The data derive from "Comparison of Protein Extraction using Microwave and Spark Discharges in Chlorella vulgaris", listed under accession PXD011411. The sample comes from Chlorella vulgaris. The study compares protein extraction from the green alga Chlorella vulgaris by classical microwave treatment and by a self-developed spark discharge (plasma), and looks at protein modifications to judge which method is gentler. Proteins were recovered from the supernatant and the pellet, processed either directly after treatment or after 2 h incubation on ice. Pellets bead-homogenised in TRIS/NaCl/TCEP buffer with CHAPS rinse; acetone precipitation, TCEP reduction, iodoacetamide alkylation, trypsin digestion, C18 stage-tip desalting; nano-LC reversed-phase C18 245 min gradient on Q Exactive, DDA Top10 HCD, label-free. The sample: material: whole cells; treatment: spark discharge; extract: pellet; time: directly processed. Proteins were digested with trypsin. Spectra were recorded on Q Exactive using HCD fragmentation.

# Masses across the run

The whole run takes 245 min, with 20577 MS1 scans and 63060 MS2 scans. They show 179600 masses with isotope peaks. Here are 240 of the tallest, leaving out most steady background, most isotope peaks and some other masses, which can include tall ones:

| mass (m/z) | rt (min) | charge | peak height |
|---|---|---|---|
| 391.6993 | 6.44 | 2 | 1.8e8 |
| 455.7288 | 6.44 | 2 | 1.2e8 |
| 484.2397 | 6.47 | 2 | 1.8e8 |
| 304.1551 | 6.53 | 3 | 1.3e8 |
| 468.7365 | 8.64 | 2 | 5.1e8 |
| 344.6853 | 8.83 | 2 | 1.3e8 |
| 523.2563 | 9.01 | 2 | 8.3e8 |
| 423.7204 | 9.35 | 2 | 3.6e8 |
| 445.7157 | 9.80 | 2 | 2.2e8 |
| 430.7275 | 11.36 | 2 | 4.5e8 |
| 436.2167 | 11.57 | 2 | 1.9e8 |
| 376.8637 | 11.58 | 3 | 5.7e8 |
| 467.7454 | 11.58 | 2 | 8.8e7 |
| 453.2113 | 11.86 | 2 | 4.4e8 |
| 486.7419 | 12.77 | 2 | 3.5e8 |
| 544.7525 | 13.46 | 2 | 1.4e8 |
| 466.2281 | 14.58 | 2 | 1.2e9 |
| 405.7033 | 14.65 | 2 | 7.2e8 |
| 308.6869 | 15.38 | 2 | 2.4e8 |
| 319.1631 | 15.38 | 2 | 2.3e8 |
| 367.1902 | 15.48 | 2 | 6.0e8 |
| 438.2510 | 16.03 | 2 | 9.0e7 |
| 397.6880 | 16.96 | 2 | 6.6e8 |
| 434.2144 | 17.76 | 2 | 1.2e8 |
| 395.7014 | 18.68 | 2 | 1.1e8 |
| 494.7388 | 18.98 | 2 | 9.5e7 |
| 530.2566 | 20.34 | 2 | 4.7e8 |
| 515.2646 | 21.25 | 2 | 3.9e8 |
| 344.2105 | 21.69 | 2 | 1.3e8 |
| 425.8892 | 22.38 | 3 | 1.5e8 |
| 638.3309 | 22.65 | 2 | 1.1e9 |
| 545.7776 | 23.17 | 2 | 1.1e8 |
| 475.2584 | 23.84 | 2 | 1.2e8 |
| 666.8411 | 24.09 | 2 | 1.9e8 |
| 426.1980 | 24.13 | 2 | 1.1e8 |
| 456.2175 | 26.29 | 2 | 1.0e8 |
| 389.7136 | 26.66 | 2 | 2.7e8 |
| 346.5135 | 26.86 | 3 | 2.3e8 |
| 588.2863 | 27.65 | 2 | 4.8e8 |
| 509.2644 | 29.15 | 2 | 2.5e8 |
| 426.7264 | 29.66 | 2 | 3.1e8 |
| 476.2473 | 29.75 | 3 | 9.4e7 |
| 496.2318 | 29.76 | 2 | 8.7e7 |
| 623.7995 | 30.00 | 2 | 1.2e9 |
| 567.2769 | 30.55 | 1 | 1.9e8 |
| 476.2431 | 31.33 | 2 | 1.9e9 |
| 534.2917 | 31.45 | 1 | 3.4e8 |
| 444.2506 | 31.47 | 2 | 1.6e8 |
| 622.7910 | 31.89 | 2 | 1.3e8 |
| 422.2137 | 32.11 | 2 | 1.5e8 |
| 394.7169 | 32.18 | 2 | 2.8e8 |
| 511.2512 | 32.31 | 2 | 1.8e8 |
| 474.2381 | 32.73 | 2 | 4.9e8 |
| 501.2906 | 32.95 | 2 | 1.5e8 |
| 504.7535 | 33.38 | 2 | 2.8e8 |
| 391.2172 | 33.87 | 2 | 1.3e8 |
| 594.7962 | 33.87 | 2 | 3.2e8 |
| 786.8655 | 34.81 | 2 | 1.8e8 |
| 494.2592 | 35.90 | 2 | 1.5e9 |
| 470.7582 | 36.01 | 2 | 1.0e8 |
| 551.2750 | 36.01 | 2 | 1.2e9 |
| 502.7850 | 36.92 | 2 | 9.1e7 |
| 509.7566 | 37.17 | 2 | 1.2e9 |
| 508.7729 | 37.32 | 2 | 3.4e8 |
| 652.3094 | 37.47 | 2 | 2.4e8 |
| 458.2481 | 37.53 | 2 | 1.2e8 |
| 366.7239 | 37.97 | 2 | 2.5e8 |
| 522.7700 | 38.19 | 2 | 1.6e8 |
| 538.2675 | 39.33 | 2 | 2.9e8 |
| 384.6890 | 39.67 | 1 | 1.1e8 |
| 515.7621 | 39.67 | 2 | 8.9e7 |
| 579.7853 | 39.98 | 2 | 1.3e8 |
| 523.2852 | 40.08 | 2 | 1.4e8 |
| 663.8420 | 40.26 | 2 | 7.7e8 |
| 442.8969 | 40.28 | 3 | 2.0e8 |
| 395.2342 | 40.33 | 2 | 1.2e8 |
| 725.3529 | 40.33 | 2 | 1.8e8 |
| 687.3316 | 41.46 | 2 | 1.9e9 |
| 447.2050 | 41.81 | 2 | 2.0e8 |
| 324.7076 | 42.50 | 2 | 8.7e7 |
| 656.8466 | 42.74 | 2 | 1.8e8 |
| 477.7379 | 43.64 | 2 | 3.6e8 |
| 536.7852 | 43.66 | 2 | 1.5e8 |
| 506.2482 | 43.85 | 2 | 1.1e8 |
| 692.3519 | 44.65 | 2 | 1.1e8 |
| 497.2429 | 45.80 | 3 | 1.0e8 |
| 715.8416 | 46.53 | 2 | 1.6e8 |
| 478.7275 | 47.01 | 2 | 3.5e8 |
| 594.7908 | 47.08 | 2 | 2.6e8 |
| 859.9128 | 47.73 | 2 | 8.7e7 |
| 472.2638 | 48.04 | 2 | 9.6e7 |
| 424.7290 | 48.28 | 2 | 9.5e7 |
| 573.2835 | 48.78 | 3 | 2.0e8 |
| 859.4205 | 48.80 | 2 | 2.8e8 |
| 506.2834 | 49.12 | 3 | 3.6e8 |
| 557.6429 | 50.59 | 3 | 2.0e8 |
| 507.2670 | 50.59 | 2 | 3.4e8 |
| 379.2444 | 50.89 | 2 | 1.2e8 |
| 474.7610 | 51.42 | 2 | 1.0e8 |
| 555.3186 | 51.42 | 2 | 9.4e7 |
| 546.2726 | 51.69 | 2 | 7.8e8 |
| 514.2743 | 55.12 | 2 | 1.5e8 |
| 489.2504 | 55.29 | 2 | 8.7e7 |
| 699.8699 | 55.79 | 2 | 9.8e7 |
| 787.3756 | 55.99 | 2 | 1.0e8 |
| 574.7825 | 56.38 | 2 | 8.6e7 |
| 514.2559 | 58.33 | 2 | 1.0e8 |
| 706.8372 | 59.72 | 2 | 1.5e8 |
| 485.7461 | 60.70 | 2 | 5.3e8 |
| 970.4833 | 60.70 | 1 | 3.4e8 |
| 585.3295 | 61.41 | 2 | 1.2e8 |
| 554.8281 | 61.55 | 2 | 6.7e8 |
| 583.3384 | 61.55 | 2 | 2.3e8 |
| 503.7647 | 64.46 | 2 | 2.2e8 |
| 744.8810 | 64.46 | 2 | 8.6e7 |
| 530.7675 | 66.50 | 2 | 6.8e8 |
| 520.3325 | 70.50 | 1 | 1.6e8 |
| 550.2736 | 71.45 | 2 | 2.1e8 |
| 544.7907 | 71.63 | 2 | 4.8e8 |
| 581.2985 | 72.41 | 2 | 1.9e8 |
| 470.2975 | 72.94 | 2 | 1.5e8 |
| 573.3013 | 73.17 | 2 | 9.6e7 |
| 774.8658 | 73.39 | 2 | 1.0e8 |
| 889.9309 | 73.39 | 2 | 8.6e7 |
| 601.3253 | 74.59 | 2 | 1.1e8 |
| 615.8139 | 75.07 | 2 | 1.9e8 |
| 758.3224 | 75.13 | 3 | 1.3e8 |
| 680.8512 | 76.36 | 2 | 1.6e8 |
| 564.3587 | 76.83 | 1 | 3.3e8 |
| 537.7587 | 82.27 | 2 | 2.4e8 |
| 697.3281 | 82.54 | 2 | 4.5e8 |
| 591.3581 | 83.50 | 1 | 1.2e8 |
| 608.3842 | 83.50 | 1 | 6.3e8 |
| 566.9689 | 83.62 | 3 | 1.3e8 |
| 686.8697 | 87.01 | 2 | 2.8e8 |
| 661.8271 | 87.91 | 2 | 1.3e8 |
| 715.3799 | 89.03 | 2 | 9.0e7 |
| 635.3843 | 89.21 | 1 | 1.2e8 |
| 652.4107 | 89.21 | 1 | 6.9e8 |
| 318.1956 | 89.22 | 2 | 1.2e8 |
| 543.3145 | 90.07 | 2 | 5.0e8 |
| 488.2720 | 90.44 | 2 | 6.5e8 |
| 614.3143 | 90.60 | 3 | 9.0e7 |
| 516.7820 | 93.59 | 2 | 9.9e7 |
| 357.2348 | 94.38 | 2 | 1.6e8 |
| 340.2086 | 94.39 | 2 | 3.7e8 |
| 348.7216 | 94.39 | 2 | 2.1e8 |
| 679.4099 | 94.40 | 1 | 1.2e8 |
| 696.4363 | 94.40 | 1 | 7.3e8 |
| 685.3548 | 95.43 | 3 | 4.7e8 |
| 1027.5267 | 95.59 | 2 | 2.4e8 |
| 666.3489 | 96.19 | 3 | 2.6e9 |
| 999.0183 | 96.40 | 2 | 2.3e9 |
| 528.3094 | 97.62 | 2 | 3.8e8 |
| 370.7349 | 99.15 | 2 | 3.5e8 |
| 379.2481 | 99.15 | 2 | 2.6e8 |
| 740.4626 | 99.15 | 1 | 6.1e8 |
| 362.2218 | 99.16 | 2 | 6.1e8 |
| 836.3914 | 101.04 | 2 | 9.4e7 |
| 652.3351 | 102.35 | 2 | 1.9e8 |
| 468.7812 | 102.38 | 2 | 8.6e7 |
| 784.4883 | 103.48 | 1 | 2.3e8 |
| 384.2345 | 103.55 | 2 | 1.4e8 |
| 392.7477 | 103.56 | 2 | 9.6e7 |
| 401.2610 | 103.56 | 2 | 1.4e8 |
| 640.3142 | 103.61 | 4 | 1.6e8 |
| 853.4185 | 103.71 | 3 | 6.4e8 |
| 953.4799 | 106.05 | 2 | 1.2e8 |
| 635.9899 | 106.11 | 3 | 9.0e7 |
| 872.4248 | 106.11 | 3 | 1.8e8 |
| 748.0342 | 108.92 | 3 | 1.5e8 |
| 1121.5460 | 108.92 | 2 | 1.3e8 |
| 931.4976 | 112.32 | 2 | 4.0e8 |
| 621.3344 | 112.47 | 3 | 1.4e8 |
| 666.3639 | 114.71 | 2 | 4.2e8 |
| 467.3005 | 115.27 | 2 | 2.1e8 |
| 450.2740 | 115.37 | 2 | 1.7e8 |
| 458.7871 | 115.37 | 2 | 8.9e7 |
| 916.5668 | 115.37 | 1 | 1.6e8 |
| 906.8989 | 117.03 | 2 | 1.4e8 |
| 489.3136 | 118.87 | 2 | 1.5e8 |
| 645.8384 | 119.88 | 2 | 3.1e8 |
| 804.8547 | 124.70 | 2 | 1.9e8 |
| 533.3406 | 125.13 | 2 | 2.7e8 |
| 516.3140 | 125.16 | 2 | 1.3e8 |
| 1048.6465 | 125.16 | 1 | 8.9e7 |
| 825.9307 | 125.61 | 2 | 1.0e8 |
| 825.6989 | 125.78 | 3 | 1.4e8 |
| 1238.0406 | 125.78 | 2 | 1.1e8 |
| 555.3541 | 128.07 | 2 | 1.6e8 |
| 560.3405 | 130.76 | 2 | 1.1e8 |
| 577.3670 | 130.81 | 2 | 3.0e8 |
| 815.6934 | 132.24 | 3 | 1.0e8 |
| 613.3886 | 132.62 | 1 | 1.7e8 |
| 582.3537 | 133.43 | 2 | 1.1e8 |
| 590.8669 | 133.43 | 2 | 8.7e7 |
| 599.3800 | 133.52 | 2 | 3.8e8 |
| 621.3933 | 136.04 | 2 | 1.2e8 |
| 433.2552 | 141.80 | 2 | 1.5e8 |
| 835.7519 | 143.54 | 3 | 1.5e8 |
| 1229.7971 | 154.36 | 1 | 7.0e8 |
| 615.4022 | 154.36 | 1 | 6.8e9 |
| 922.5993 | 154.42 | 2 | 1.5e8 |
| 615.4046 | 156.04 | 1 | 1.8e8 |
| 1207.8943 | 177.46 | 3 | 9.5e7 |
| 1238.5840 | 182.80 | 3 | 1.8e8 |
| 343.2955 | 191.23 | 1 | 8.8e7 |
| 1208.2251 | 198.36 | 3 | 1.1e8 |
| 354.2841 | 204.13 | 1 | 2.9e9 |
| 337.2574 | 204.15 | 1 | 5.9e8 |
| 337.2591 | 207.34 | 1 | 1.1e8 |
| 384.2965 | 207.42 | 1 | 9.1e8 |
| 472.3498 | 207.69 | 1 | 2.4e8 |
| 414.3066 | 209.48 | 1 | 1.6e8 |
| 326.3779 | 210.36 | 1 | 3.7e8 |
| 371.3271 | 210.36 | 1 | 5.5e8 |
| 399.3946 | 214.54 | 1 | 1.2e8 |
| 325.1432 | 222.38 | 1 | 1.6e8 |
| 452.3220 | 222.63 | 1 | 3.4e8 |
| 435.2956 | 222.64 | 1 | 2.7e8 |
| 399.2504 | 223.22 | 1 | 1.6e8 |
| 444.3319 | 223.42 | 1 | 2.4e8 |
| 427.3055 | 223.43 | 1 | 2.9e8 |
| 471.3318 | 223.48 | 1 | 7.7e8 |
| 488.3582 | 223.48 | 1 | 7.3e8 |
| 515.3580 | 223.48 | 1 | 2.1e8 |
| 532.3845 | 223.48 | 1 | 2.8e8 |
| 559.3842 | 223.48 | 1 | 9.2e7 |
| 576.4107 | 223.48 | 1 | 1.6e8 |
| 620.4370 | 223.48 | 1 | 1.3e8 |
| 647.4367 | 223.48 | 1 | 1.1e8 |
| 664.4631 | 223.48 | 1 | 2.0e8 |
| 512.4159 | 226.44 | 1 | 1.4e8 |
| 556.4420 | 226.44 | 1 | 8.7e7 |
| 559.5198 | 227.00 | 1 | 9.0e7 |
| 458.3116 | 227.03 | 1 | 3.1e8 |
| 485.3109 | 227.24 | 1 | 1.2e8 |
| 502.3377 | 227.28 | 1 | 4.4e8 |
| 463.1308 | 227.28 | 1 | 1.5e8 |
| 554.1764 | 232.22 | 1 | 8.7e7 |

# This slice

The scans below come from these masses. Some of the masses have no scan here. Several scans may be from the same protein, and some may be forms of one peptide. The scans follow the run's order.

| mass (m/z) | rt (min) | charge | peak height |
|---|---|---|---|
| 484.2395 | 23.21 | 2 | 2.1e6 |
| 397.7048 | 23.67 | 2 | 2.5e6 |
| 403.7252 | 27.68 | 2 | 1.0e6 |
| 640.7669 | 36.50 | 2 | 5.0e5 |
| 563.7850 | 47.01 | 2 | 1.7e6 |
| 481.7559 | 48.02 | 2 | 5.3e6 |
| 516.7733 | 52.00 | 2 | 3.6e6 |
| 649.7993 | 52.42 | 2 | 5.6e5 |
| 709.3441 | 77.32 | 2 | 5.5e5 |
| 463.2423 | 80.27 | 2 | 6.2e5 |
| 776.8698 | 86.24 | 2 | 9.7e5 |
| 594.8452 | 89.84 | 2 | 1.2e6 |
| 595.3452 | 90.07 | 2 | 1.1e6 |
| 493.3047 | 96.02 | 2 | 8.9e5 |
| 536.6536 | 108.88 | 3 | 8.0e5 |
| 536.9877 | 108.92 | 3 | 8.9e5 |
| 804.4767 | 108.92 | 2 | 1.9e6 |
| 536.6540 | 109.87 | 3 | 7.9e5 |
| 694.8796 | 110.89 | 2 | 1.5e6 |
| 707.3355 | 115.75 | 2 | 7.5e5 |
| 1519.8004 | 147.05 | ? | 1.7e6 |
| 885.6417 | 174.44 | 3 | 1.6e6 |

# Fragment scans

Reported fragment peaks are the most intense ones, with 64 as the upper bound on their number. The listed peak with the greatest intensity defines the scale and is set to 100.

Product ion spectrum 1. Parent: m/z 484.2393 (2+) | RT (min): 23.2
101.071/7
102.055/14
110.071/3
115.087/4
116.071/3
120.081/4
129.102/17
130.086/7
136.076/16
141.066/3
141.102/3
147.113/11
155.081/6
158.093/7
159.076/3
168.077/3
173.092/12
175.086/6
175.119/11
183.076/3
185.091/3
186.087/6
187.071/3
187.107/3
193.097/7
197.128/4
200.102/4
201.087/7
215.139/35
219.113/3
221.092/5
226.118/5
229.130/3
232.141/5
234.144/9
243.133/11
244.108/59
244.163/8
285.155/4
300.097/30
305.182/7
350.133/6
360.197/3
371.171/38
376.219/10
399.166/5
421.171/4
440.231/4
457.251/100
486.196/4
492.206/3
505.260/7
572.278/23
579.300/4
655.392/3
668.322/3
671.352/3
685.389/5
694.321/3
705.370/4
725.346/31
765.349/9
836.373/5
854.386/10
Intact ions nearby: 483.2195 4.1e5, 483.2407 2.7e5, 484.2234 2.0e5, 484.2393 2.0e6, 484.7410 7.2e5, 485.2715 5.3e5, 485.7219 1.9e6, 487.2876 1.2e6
Peptide call: LEGYEAASK
Conf.: very high, 99%
Ions assigned:
y1+ 147.113
y2+ 234.144
y3+ 305.182
y4+ 376.219
y5+ 505.260
y6+ 668.322
y7+ 725.346
y8+ 854.386
b2+ 243.133
y1-H2O+ 129.102
y1-NH3+ 130.086
y8-H2O+ 836.373
a2+ 215.139
internal EGY 350.133
internal GYEA 421.171
E immonium 102.055
Y immonium 136.076

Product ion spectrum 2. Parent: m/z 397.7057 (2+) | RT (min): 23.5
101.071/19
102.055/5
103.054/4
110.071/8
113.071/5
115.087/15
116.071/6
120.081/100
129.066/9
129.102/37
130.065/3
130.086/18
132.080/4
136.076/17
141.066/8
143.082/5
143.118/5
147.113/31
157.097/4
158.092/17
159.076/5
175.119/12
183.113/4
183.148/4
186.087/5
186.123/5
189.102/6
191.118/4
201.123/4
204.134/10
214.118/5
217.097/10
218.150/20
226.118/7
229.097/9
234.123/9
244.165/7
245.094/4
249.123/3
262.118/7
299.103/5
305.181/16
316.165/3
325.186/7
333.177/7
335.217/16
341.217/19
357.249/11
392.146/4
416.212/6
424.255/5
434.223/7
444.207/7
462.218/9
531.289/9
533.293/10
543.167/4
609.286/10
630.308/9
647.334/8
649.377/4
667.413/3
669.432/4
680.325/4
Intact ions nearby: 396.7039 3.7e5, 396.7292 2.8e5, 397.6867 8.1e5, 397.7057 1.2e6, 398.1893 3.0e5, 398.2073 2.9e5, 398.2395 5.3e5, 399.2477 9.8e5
Peptide call: FNVETGK
Conf.: very high, 99%
Ions assigned:
y1+ 147.113
y2+ 204.134
y3+ 305.181
y4+ 434.223
y5+ 533.293
y6+ 647.334
b2+ 262.118
y1-H2O+ 129.102
y1-NH3+ 130.086
y2-H2O+ 186.123
y4-H2O+ 416.212
y6-NH3+ 630.308
b2-NH3+ 245.094
a2+ 234.123
internal NVET 444.207
E immonium 102.055
F immonium 120.081
Probable co-eluting peptide: NAFEDAK (2+), giving b2+ 186.087, y2+ 218.150, y3+ 333.177, y4+ 462.218, y5+ 609.286, y6+ 680.325

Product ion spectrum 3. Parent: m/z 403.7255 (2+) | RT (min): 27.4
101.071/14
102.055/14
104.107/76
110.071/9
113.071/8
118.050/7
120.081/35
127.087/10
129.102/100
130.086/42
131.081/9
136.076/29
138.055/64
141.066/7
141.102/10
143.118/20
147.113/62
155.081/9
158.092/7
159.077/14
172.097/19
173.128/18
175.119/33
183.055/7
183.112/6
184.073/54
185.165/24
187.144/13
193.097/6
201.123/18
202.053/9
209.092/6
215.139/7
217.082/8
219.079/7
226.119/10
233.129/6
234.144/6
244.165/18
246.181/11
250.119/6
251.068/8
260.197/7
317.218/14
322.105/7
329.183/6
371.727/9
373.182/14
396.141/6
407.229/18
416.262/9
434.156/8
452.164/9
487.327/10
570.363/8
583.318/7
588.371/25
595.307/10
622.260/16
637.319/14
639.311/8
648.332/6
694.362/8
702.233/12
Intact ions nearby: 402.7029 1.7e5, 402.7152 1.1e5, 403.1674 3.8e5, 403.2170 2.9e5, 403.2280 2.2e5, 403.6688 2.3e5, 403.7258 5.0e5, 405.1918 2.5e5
Peptide call: AM(ox)TGLGLK
Conf.: moderate, 80%
Ions assigned:
y1+ 147.113
y2+ 260.197
y3+ 317.218
y5+ 487.327
y5++ 244.165
y6+ 588.371
b2+ 219.079
y1-H2O+ 129.102
y1-NH3+ 130.086
y6-H2O+ 570.363
b2-CH4SO+ 155.081
precursor-CH4SO++ 371.727

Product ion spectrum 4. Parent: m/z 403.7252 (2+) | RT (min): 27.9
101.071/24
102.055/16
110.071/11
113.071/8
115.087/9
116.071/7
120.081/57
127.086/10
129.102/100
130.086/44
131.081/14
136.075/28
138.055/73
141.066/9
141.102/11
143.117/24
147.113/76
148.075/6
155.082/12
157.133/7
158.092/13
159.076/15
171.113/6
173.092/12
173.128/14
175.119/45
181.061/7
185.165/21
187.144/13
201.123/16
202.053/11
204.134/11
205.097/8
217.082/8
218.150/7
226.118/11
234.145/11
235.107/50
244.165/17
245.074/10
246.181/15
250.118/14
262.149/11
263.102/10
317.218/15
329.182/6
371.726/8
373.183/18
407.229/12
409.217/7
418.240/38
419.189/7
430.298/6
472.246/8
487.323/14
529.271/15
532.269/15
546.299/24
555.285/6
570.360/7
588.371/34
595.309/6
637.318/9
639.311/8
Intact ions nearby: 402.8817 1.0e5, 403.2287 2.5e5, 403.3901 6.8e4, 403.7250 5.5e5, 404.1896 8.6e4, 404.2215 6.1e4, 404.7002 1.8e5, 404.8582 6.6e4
Peptide call: AM(ox)TGLGLK
Conf.: high, 90%
Ions assigned:
y1+ 147.113
y3+ 317.218
y4+ 430.298
y5+ 487.323
y5++ 244.165
y6+ 588.371
y1-H2O+ 129.102
y1-NH3+ 130.086
y6-H2O+ 570.360
b2-CH4SO+ 155.082
precursor-CH4SO++ 371.726

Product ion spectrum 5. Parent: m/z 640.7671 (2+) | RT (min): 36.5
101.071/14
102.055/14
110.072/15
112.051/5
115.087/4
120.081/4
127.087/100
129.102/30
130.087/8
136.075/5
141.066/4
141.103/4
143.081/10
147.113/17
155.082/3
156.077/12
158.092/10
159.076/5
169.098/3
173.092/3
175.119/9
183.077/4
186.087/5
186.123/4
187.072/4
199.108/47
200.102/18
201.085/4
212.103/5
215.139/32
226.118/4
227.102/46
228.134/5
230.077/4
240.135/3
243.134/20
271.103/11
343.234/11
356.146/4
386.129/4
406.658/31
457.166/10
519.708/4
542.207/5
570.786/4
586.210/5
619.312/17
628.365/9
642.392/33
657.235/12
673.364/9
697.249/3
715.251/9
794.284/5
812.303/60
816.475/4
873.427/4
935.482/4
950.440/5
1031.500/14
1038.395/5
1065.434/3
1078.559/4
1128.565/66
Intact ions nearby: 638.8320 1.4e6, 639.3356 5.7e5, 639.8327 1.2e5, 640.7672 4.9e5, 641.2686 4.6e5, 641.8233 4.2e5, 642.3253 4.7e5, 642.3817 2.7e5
Peptide call: LEPEPEEADDH
Conf.: very high, 99%
Ions assigned:
y1+ 156.077
y2+ 271.103
y3+ 386.129
y4+ 457.166
y5+ 586.210
y6+ 715.251
y7+ 812.303
y7++ 406.658
y9+ 1038.395
y9++ 519.708
b2+ 243.134
y6-H2O+ 697.249
y7-H2O+ 794.284
a2+ 215.139
internal EPE 356.146
internal PEEAD 542.207
internal PEEADD 657.235
E immonium 102.055
H immonium 110.072

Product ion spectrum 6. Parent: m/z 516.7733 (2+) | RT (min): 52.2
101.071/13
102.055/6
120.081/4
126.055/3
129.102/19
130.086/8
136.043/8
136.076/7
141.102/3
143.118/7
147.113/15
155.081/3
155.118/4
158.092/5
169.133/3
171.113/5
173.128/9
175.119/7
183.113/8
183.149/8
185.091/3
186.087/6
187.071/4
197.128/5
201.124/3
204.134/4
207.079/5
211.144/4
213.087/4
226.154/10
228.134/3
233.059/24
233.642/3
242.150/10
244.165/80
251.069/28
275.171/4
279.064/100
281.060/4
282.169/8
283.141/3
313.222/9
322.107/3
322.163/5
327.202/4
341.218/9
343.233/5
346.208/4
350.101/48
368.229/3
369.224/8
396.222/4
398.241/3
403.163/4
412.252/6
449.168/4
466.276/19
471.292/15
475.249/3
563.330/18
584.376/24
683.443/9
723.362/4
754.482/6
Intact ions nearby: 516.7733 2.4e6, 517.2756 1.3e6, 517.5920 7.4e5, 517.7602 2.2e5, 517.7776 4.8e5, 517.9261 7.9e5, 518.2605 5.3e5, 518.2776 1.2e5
Peptide call: unknown

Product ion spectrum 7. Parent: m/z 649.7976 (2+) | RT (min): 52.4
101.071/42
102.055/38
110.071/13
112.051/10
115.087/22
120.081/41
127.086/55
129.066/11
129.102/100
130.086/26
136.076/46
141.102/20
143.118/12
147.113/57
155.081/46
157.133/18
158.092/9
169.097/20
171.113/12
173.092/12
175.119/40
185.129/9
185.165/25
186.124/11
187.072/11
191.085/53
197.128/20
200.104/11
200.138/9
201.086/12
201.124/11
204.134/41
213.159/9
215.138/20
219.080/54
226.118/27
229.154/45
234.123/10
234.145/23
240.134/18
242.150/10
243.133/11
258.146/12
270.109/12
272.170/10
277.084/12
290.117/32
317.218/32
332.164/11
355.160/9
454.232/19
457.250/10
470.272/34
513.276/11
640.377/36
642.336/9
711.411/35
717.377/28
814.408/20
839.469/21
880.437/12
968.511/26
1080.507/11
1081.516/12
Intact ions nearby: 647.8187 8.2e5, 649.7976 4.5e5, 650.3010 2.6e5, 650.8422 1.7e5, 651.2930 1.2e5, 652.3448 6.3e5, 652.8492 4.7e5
Peptide call: M(ox)AAEYGDEVLGK
Conf.: high, 90%
Ions assigned:
y1+ 147.113
y2+ 204.134
y3+ 317.218
y7+ 717.377
y8+ 880.437
b2+ 219.080
b3+ 290.117
y1-H2O+ 129.102
y1-NH3+ 130.086
y2-H2O+ 186.124
b2-CH4SO+ 155.081
b3-CH4SO+ 226.118
b4-CH4SO+ 355.160
a2+ 191.085
E immonium 102.055
Y immonium 136.076
Probable co-eluting peptide: ALM(ox)EQAGLPTPR (2+), giving y1+ 175.119, b2+ 185.129, y2+ 272.170, b3+ 332.164, y4+ 470.272, y6+ 640.377, y7+ 711.411, y8+ 839.469, y9+ 968.511

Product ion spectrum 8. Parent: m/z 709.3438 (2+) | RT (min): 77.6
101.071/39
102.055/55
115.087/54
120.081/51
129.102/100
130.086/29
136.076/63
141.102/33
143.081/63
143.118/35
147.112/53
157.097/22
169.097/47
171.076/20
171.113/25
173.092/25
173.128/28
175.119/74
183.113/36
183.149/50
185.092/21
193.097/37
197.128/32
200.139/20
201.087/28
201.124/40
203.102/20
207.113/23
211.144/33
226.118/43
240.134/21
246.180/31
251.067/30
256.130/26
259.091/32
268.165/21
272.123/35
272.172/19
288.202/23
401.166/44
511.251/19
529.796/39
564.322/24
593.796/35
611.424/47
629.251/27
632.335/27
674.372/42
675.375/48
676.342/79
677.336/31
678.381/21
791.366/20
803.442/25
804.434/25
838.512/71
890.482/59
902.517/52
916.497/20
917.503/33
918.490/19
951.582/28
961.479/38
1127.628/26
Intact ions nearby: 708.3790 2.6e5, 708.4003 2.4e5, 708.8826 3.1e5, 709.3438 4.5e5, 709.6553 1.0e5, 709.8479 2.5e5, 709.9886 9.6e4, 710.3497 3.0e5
Peptide call: TEPQGLDPDAFAR selected as M+1
Conf.: high, 85%
Ions assigned:
y1+ 175.119
y6+ 676.342
y7+ 791.366
y9+ 961.479
y11++ 593.796
a2+ 203.102
Q immonium 101.071
E immonium 102.055
F immonium 120.081

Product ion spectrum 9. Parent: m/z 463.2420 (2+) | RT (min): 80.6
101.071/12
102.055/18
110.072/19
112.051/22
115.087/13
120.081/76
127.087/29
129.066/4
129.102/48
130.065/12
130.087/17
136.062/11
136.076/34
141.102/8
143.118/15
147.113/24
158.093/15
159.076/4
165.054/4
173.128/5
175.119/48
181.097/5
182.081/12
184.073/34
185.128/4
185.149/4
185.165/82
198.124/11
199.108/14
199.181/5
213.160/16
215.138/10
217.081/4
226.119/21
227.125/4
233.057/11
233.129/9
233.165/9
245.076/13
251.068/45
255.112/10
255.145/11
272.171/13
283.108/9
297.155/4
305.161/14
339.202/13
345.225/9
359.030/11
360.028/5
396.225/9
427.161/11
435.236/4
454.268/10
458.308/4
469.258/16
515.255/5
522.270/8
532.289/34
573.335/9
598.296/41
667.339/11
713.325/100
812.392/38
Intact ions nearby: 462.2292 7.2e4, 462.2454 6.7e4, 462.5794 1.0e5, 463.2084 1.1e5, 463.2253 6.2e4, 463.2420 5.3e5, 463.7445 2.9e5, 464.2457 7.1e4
Peptide call: IVDEFFR
Conf.: very high, 99%
Ions assigned:
y1+ 175.119
y3+ 469.258
y4+ 598.296
y5+ 713.325
y6+ 812.392
b2+ 213.160
y1-NH3+ 158.093
y2-NH3+ 305.161
a2+ 185.165
E immonium 102.055
F immonium 120.081

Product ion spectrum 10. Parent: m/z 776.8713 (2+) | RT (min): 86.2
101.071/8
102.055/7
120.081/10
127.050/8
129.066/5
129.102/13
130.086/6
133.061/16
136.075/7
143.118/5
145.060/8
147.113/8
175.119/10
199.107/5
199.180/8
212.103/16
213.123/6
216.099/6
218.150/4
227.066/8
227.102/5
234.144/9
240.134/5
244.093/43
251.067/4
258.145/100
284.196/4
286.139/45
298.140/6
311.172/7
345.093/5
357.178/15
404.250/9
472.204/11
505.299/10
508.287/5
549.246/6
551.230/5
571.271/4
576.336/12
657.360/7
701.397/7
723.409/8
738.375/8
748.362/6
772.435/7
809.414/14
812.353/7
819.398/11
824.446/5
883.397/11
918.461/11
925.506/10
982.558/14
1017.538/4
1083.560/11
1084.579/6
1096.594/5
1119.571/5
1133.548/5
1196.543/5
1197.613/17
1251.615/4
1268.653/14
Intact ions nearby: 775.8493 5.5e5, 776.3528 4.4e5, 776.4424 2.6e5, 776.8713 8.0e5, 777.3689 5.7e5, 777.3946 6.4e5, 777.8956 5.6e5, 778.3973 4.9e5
Peptide call: DQLDVVAGM(ox)DQFAK
Conf.: very high, 99%
Ions assigned:
y1+ 147.113
y2+ 218.150
y7+ 812.353
y8+ 883.397
b2+ 244.093
b3+ 357.178
b4+ 472.204
b5+ 571.271
y1-H2O+ 129.102
y1-NH3+ 130.086
y7-CH4SO+ 748.362
y8-CH4SO+ 819.398
y9-CH4SO+ 918.461
y10-CH4SO+ 1017.538
b2-NH3+ 227.066
a2+ 216.099
Q immonium 101.071
F immonium 120.081

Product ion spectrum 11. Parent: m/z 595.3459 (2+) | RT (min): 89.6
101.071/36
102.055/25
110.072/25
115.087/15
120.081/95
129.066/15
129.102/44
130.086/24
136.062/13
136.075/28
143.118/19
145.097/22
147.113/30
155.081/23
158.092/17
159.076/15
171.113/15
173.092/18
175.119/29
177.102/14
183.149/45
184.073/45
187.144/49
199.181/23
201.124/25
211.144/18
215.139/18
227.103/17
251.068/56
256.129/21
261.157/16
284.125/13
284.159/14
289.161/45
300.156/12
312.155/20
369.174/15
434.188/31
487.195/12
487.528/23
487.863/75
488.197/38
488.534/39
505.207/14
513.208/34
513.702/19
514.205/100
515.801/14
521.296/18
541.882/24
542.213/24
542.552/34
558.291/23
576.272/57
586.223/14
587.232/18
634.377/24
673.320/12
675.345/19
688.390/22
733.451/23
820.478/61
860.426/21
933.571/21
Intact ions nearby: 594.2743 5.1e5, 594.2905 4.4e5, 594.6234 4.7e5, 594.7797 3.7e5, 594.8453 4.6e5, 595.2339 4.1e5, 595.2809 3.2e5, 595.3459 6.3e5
Peptide call: TGPLSVLTSSVK selected as M+1
Conf.: high, 90%
Ions assigned:
y1+ 147.113
y5+ 521.296
y6+ 634.377
y7+ 733.451
y8+ 820.478
y9+ 933.571
y10++ 515.801
b2+ 159.076
b3+ 256.129
y1-H2O+ 129.102
y1-NH3+ 130.086

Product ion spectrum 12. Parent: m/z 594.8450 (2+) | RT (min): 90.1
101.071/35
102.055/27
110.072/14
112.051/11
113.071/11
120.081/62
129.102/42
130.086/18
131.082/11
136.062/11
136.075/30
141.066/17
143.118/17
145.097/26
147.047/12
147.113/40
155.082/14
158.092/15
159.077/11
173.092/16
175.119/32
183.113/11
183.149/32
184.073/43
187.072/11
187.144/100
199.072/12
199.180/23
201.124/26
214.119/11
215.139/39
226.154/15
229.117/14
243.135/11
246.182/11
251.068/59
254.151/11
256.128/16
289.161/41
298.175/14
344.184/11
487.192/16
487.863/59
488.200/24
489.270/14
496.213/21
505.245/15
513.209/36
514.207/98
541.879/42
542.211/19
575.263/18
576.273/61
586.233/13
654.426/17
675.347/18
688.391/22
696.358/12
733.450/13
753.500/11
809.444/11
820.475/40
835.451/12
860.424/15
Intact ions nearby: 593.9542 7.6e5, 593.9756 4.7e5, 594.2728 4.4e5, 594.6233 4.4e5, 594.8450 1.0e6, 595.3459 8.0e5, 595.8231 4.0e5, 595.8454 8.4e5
Peptide call: TGPLSVLTSSVK
Conf.: high, 90%
Ions assigned:
y1+ 147.113
y2+ 246.182
y7+ 733.450
y8+ 820.475
b2+ 159.077
b3+ 256.128
y1-H2O+ 129.102
y1-NH3+ 130.086
b2-H2O+ 141.066
a2+ 131.082

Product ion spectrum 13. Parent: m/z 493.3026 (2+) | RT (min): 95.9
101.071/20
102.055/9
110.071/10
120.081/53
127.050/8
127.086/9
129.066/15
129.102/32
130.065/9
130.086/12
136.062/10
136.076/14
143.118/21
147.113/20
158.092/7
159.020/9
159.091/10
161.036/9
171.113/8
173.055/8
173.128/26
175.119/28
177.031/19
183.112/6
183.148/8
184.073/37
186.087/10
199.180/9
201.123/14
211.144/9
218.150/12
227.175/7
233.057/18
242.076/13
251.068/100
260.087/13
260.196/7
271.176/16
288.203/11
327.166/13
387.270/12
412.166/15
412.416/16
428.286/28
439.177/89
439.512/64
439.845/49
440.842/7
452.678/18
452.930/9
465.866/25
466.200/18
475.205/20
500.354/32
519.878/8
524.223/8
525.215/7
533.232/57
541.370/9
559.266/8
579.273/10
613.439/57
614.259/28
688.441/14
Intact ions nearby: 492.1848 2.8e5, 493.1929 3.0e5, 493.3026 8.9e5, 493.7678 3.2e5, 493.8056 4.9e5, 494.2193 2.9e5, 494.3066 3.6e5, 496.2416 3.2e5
Peptide call: GDSIILVLR
Conf.: high, 90%
Ions assigned:
y1+ 175.119
y2+ 288.203
y3+ 387.270
y4+ 500.354
y5+ 613.439
b2+ 173.055
b3+ 260.087
y1-NH3+ 158.092
y2-NH3+ 271.176
b3-H2O+ 242.076
Probable co-eluting peptide: AGGLFLPLAK (2+), giving b2+ 129.066, y1+ 147.113, b3+ 186.087, y2+ 218.150, y4+ 428.286, y5+ 541.370, y6+ 688.441

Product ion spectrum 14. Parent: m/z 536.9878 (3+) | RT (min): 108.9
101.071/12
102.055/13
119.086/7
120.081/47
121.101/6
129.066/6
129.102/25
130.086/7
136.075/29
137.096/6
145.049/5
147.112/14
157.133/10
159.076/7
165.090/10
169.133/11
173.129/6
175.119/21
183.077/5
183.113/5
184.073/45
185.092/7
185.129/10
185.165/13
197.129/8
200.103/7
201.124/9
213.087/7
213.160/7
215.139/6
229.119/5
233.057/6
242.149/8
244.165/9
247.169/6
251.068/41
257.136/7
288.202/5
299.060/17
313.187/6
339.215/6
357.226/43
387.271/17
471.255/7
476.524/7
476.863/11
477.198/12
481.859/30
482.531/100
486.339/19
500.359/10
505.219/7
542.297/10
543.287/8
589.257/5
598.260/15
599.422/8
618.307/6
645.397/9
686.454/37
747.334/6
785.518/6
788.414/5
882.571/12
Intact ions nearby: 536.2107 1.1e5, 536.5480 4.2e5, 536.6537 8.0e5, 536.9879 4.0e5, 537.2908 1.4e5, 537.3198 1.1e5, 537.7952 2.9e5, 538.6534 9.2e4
Peptide call: SAIQAAPSPVSLVLVR selected as M+1
Conf.: very high, 99%
Ions assigned:
y1+ 175.119
y3+ 387.271
y4+ 486.339
y5+ 599.422
y6+ 686.454
y7+ 785.518
y8+ 882.571
b2+ 159.076
b5+ 471.255
b6+ 542.297
a3+ 244.165
Q immonium 101.071

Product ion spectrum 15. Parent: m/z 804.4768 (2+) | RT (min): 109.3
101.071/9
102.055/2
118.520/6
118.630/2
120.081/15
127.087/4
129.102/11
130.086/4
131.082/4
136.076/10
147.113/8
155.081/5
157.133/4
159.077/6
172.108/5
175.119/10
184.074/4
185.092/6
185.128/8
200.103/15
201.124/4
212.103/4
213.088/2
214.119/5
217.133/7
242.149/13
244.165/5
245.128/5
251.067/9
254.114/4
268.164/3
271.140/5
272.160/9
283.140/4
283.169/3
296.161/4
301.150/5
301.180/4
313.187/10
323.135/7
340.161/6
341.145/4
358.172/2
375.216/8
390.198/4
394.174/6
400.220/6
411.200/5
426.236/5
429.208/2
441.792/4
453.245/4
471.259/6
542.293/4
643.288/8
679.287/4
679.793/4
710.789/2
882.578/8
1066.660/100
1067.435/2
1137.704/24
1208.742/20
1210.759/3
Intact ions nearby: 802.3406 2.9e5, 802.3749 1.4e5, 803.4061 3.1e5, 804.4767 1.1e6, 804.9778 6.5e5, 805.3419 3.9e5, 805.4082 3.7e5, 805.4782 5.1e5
Peptide call: SAIQAAPSPVSLVLVR
Conf.: high, 90%
Ions assigned:
y1+ 175.119
y8+ 882.578
y8++ 441.792
y10+ 1066.660
y11+ 1137.704
y12+ 1208.742
b2+ 159.077
b3+ 272.160
b4+ 400.220
b5+ 471.259
b6+ 542.293
b5-H2O+ 453.245
a2+ 131.082
a3+ 244.165
internal AI-CO 157.133
internal QA-CO 172.108
internal PS 185.092
internal AI 185.128
internal QA 200.103
internal SL 201.124
internal IQ 242.149
internal QAA 271.140
internal AIQ 313.187
Q immonium 101.071

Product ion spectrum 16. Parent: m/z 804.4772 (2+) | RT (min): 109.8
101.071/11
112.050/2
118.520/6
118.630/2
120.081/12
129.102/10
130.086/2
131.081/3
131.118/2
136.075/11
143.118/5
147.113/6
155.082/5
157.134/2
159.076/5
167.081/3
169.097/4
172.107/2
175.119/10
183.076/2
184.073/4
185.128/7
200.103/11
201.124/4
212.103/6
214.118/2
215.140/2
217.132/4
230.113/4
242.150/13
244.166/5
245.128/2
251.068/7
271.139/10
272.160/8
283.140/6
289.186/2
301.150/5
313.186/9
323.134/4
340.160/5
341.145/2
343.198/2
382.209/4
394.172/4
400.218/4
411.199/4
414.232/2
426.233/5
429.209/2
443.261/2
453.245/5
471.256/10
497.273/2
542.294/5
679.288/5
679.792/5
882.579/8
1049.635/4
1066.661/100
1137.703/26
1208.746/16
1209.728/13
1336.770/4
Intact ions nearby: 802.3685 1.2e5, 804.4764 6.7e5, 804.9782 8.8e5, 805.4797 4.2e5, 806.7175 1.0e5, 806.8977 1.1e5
Same precursor as scan 15. Shared peaks include scan 15's b4+, b5+, b6+, y1+, y8+, y10+, y11+ and y12+.
Peptide call: SAIQAAPSPVSLVLVR
Conf.: high, 90%
Ions assigned:
y1+ 175.119
y8+ 882.579
y10+ 1066.661
y11+ 1137.703
y12+ 1208.746
b2+ 159.076
b3+ 272.160
b4+ 400.218
b5+ 471.256
b6+ 542.294
y10-NH3+ 1049.635
b4-H2O+ 382.209
b5-H2O+ 453.245
a2+ 131.081
a3+ 244.166
a5+ 443.261
internal AI-CO 157.134
internal AP 169.097
internal QA-CO 172.107
internal AI 185.128
internal QA 200.103
internal SL 201.124
internal IQ 242.150
internal QAA 271.139
internal AIQ 313.186
Q immonium 101.071

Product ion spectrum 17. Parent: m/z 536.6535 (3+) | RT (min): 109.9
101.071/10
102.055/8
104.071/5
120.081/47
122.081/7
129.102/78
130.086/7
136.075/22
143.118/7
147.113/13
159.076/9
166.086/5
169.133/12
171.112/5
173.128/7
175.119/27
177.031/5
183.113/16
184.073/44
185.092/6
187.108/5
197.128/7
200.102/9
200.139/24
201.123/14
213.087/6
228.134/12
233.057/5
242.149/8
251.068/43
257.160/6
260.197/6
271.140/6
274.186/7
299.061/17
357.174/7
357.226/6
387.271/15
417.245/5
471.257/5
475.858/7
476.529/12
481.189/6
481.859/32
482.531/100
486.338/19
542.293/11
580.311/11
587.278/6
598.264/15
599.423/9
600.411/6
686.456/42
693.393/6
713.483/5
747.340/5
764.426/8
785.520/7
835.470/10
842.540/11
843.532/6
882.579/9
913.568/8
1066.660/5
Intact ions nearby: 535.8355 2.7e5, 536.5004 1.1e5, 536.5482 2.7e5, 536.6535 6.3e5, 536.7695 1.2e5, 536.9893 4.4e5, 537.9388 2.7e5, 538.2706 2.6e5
The same neutral mass as scan 15, at another charge. Recurring here: scan 15's b2+, b5+, b6+, y1+, y8+ and y10+.
Peptide call: SAIQAAPSPVSLVLVR
Conf.: very high, 99%
Ions assigned:
y1+ 175.119
y2+ 274.186
y3+ 387.271
y4+ 486.338
y5+ 599.423
y6+ 686.456
y7+ 785.520
y8+ 882.579
y10+ 1066.660
b2+ 159.076
b5+ 471.257
b6+ 542.293
y2-NH3+ 257.160
Q immonium 101.071

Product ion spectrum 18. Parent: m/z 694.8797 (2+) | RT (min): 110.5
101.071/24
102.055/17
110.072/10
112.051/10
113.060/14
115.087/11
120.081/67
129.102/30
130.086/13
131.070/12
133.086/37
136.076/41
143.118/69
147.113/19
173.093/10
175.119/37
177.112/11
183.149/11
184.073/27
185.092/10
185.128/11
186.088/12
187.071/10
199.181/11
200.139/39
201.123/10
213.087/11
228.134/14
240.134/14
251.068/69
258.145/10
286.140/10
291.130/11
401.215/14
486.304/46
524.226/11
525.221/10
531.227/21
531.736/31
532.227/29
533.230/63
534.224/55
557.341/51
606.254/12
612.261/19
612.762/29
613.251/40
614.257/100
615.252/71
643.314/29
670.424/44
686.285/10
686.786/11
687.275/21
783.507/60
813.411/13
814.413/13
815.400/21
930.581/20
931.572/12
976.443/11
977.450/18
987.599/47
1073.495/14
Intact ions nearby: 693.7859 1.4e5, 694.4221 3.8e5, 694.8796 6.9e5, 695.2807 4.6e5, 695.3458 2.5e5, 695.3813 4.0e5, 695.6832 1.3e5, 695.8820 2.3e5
Peptide call: TN(deam)GQGFLLAPLTR
Conf.: very high, 98%
Ions assigned:
y1+ 175.119
y4+ 486.304
y5+ 557.341
y6+ 670.424
y7+ 783.507
y8+ 930.581
y9+ 987.599
b6+ 606.254
b8-H2O+ 814.413
b8-NH3+ 815.400
Q immonium 101.071
F immonium 120.081

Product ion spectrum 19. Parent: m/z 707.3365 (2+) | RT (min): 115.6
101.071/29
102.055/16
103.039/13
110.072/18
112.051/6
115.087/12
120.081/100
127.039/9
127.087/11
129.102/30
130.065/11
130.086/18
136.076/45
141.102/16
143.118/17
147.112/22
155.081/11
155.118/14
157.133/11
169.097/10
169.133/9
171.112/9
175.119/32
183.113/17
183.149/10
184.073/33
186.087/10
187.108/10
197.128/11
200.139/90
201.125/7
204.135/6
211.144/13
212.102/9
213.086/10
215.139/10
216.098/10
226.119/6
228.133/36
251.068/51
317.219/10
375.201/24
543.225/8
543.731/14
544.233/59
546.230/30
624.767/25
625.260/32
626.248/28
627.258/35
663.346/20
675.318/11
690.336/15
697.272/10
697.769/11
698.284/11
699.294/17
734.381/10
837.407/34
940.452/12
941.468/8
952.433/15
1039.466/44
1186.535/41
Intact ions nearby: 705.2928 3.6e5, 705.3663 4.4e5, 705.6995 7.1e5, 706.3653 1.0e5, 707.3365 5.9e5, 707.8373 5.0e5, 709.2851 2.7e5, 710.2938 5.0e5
Peptide call: NLFSDFSEVAER
Conf.: very high, 99%
Ions assigned:
y1+ 175.119
y6+ 690.336
y7+ 837.407
y8+ 952.433
y10+ 1186.535
b2+ 228.133
b3+ 375.201
b9+ 1039.466
a2+ 200.139
E immonium 102.055
F immonium 120.081

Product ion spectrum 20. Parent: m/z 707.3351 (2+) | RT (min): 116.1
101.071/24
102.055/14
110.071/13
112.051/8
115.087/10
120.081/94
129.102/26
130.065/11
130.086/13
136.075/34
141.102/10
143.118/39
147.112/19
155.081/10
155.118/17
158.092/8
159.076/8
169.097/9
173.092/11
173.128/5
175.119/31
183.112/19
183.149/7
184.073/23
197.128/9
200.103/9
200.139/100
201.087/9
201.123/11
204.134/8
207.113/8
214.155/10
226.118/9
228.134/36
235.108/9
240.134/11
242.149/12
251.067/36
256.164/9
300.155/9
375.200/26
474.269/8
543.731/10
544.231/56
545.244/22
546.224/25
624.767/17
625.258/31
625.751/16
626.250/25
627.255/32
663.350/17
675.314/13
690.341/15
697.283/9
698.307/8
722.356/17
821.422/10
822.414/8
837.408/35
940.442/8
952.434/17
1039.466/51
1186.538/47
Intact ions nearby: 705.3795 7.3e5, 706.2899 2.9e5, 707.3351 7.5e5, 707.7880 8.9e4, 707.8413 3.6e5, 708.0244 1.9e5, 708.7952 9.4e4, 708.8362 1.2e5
The same precursor as scan 19. The peaks in common include that scan's b2+, b3+, b9+, y1+, y6+, y7+, y8+ and y10+.
Peptide call: NLFSDFSEVAER
Conf.: very high, 99%
Ions assigned:
y1+ 175.119
y4+ 474.269
y6+ 690.341
y7+ 837.408
y8+ 952.434
y10+ 1186.538
b2+ 228.134
b3+ 375.200
b9+ 1039.466
y1-NH3+ 158.092
a2+ 200.139
internal EVA 300.155
E immonium 102.055
F immonium 120.081

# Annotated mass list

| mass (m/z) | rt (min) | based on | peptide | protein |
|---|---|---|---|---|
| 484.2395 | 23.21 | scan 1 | LEGYEAASK | Uncharacterized protein (A0A9D4THA7) |
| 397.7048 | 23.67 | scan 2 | FNVETGK | Rubredoxin-like domain-containing protein (A0A9D4YXN8) |
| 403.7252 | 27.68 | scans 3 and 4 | AM(ox)TGLGLK | Uncharacterized protein (A0A9D4THA7) |
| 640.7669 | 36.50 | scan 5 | LEPEPEEADDH | T-complex protein 1 subunit alpha (A0A9D4YW14) |
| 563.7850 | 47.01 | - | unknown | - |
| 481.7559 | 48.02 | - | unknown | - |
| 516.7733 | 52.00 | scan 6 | unknown | - |
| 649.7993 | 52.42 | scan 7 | M(ox)AAEYGDEVLGK | Plastid acyl-ACP desaturase (A0A9D4TIP6) |
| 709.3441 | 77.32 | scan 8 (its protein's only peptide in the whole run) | TEPQGLDPDAFAR selected as M+1 | Translation initiation factor eIF2B subunit delta (A0A9D4TN48) (rests on one peptide) |
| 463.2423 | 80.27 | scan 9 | IVDEFFR | Plastid acyl-ACP desaturase (A0A9D4TIP6) |
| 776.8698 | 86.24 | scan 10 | DQLDVVAGM(ox)DQFAK | Plastid acyl-ACP desaturase (A0A9D4TIP6) |
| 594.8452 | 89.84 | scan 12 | TGPLSVLTSSVK | Small nuclear ribonucleoprotein Sm D2 (A0A9D4TJE1) |
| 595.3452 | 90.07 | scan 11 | TGPLSVLTSSVK selected as M+1 | Small nuclear ribonucleoprotein Sm D2 (A0A9D4TJE1) |
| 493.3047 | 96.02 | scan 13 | GDSIILVLR | Small nuclear ribonucleoprotein Sm D2 (A0A9D4TJE1) |
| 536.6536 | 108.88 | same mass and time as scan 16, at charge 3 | SAIQAAPSPVSLVLVR | Rubredoxin-like domain-containing protein (A0A9D4YXN8) |
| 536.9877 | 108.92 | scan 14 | SAIQAAPSPVSLVLVR selected as M+1 | Rubredoxin-like domain-containing protein (A0A9D4YXN8) |
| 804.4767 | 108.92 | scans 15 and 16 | SAIQAAPSPVSLVLVR | Rubredoxin-like domain-containing protein (A0A9D4YXN8) |
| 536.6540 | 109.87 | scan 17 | SAIQAAPSPVSLVLVR | Rubredoxin-like domain-containing protein (A0A9D4YXN8) |
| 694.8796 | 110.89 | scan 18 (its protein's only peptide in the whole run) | TN(deam)GQGFLLAPLTR | Uncharacterized protein (A0A9D4Z0U2) (rests on one peptide) |
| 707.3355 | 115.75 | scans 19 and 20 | NLFSDFSEVAER | Plastid acyl-ACP desaturase (A0A9D4TIP6) |
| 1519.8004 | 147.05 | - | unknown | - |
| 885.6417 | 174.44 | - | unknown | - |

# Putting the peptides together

- Scans 1 and 4: 2 peptides of Uncharacterized protein (D9Q98_007687, A0A9D4THA7). These scans cover residues 130-138 and 147-154 of its 193 residues. Scan 3 may belong here too.
- Scans 2, 14, 15, 16 and 17: 2 peptides of Rubredoxin-like domain-containing protein (D9Q98_010545, A0A9D4YXN8). These scans cover residues 131-146 and 217-223 of its 255 residues.
- Scans 7, 9, 10, 19 and 20: 4 peptides of Plastid acyl-ACP desaturase (D9Q98_008797, A0A9D4TIP6). These scans cover residues 138-151, 312-323, 342-348 and 386-397 of its 474 residues.
- Scans 11, 12 and 13: 2 peptides of Small nuclear ribonucleoprotein Sm D2 (D9Q98_007028, A0A9D4TJE1). These scans cover residues 24-35 and 101-109 of its 112 residues.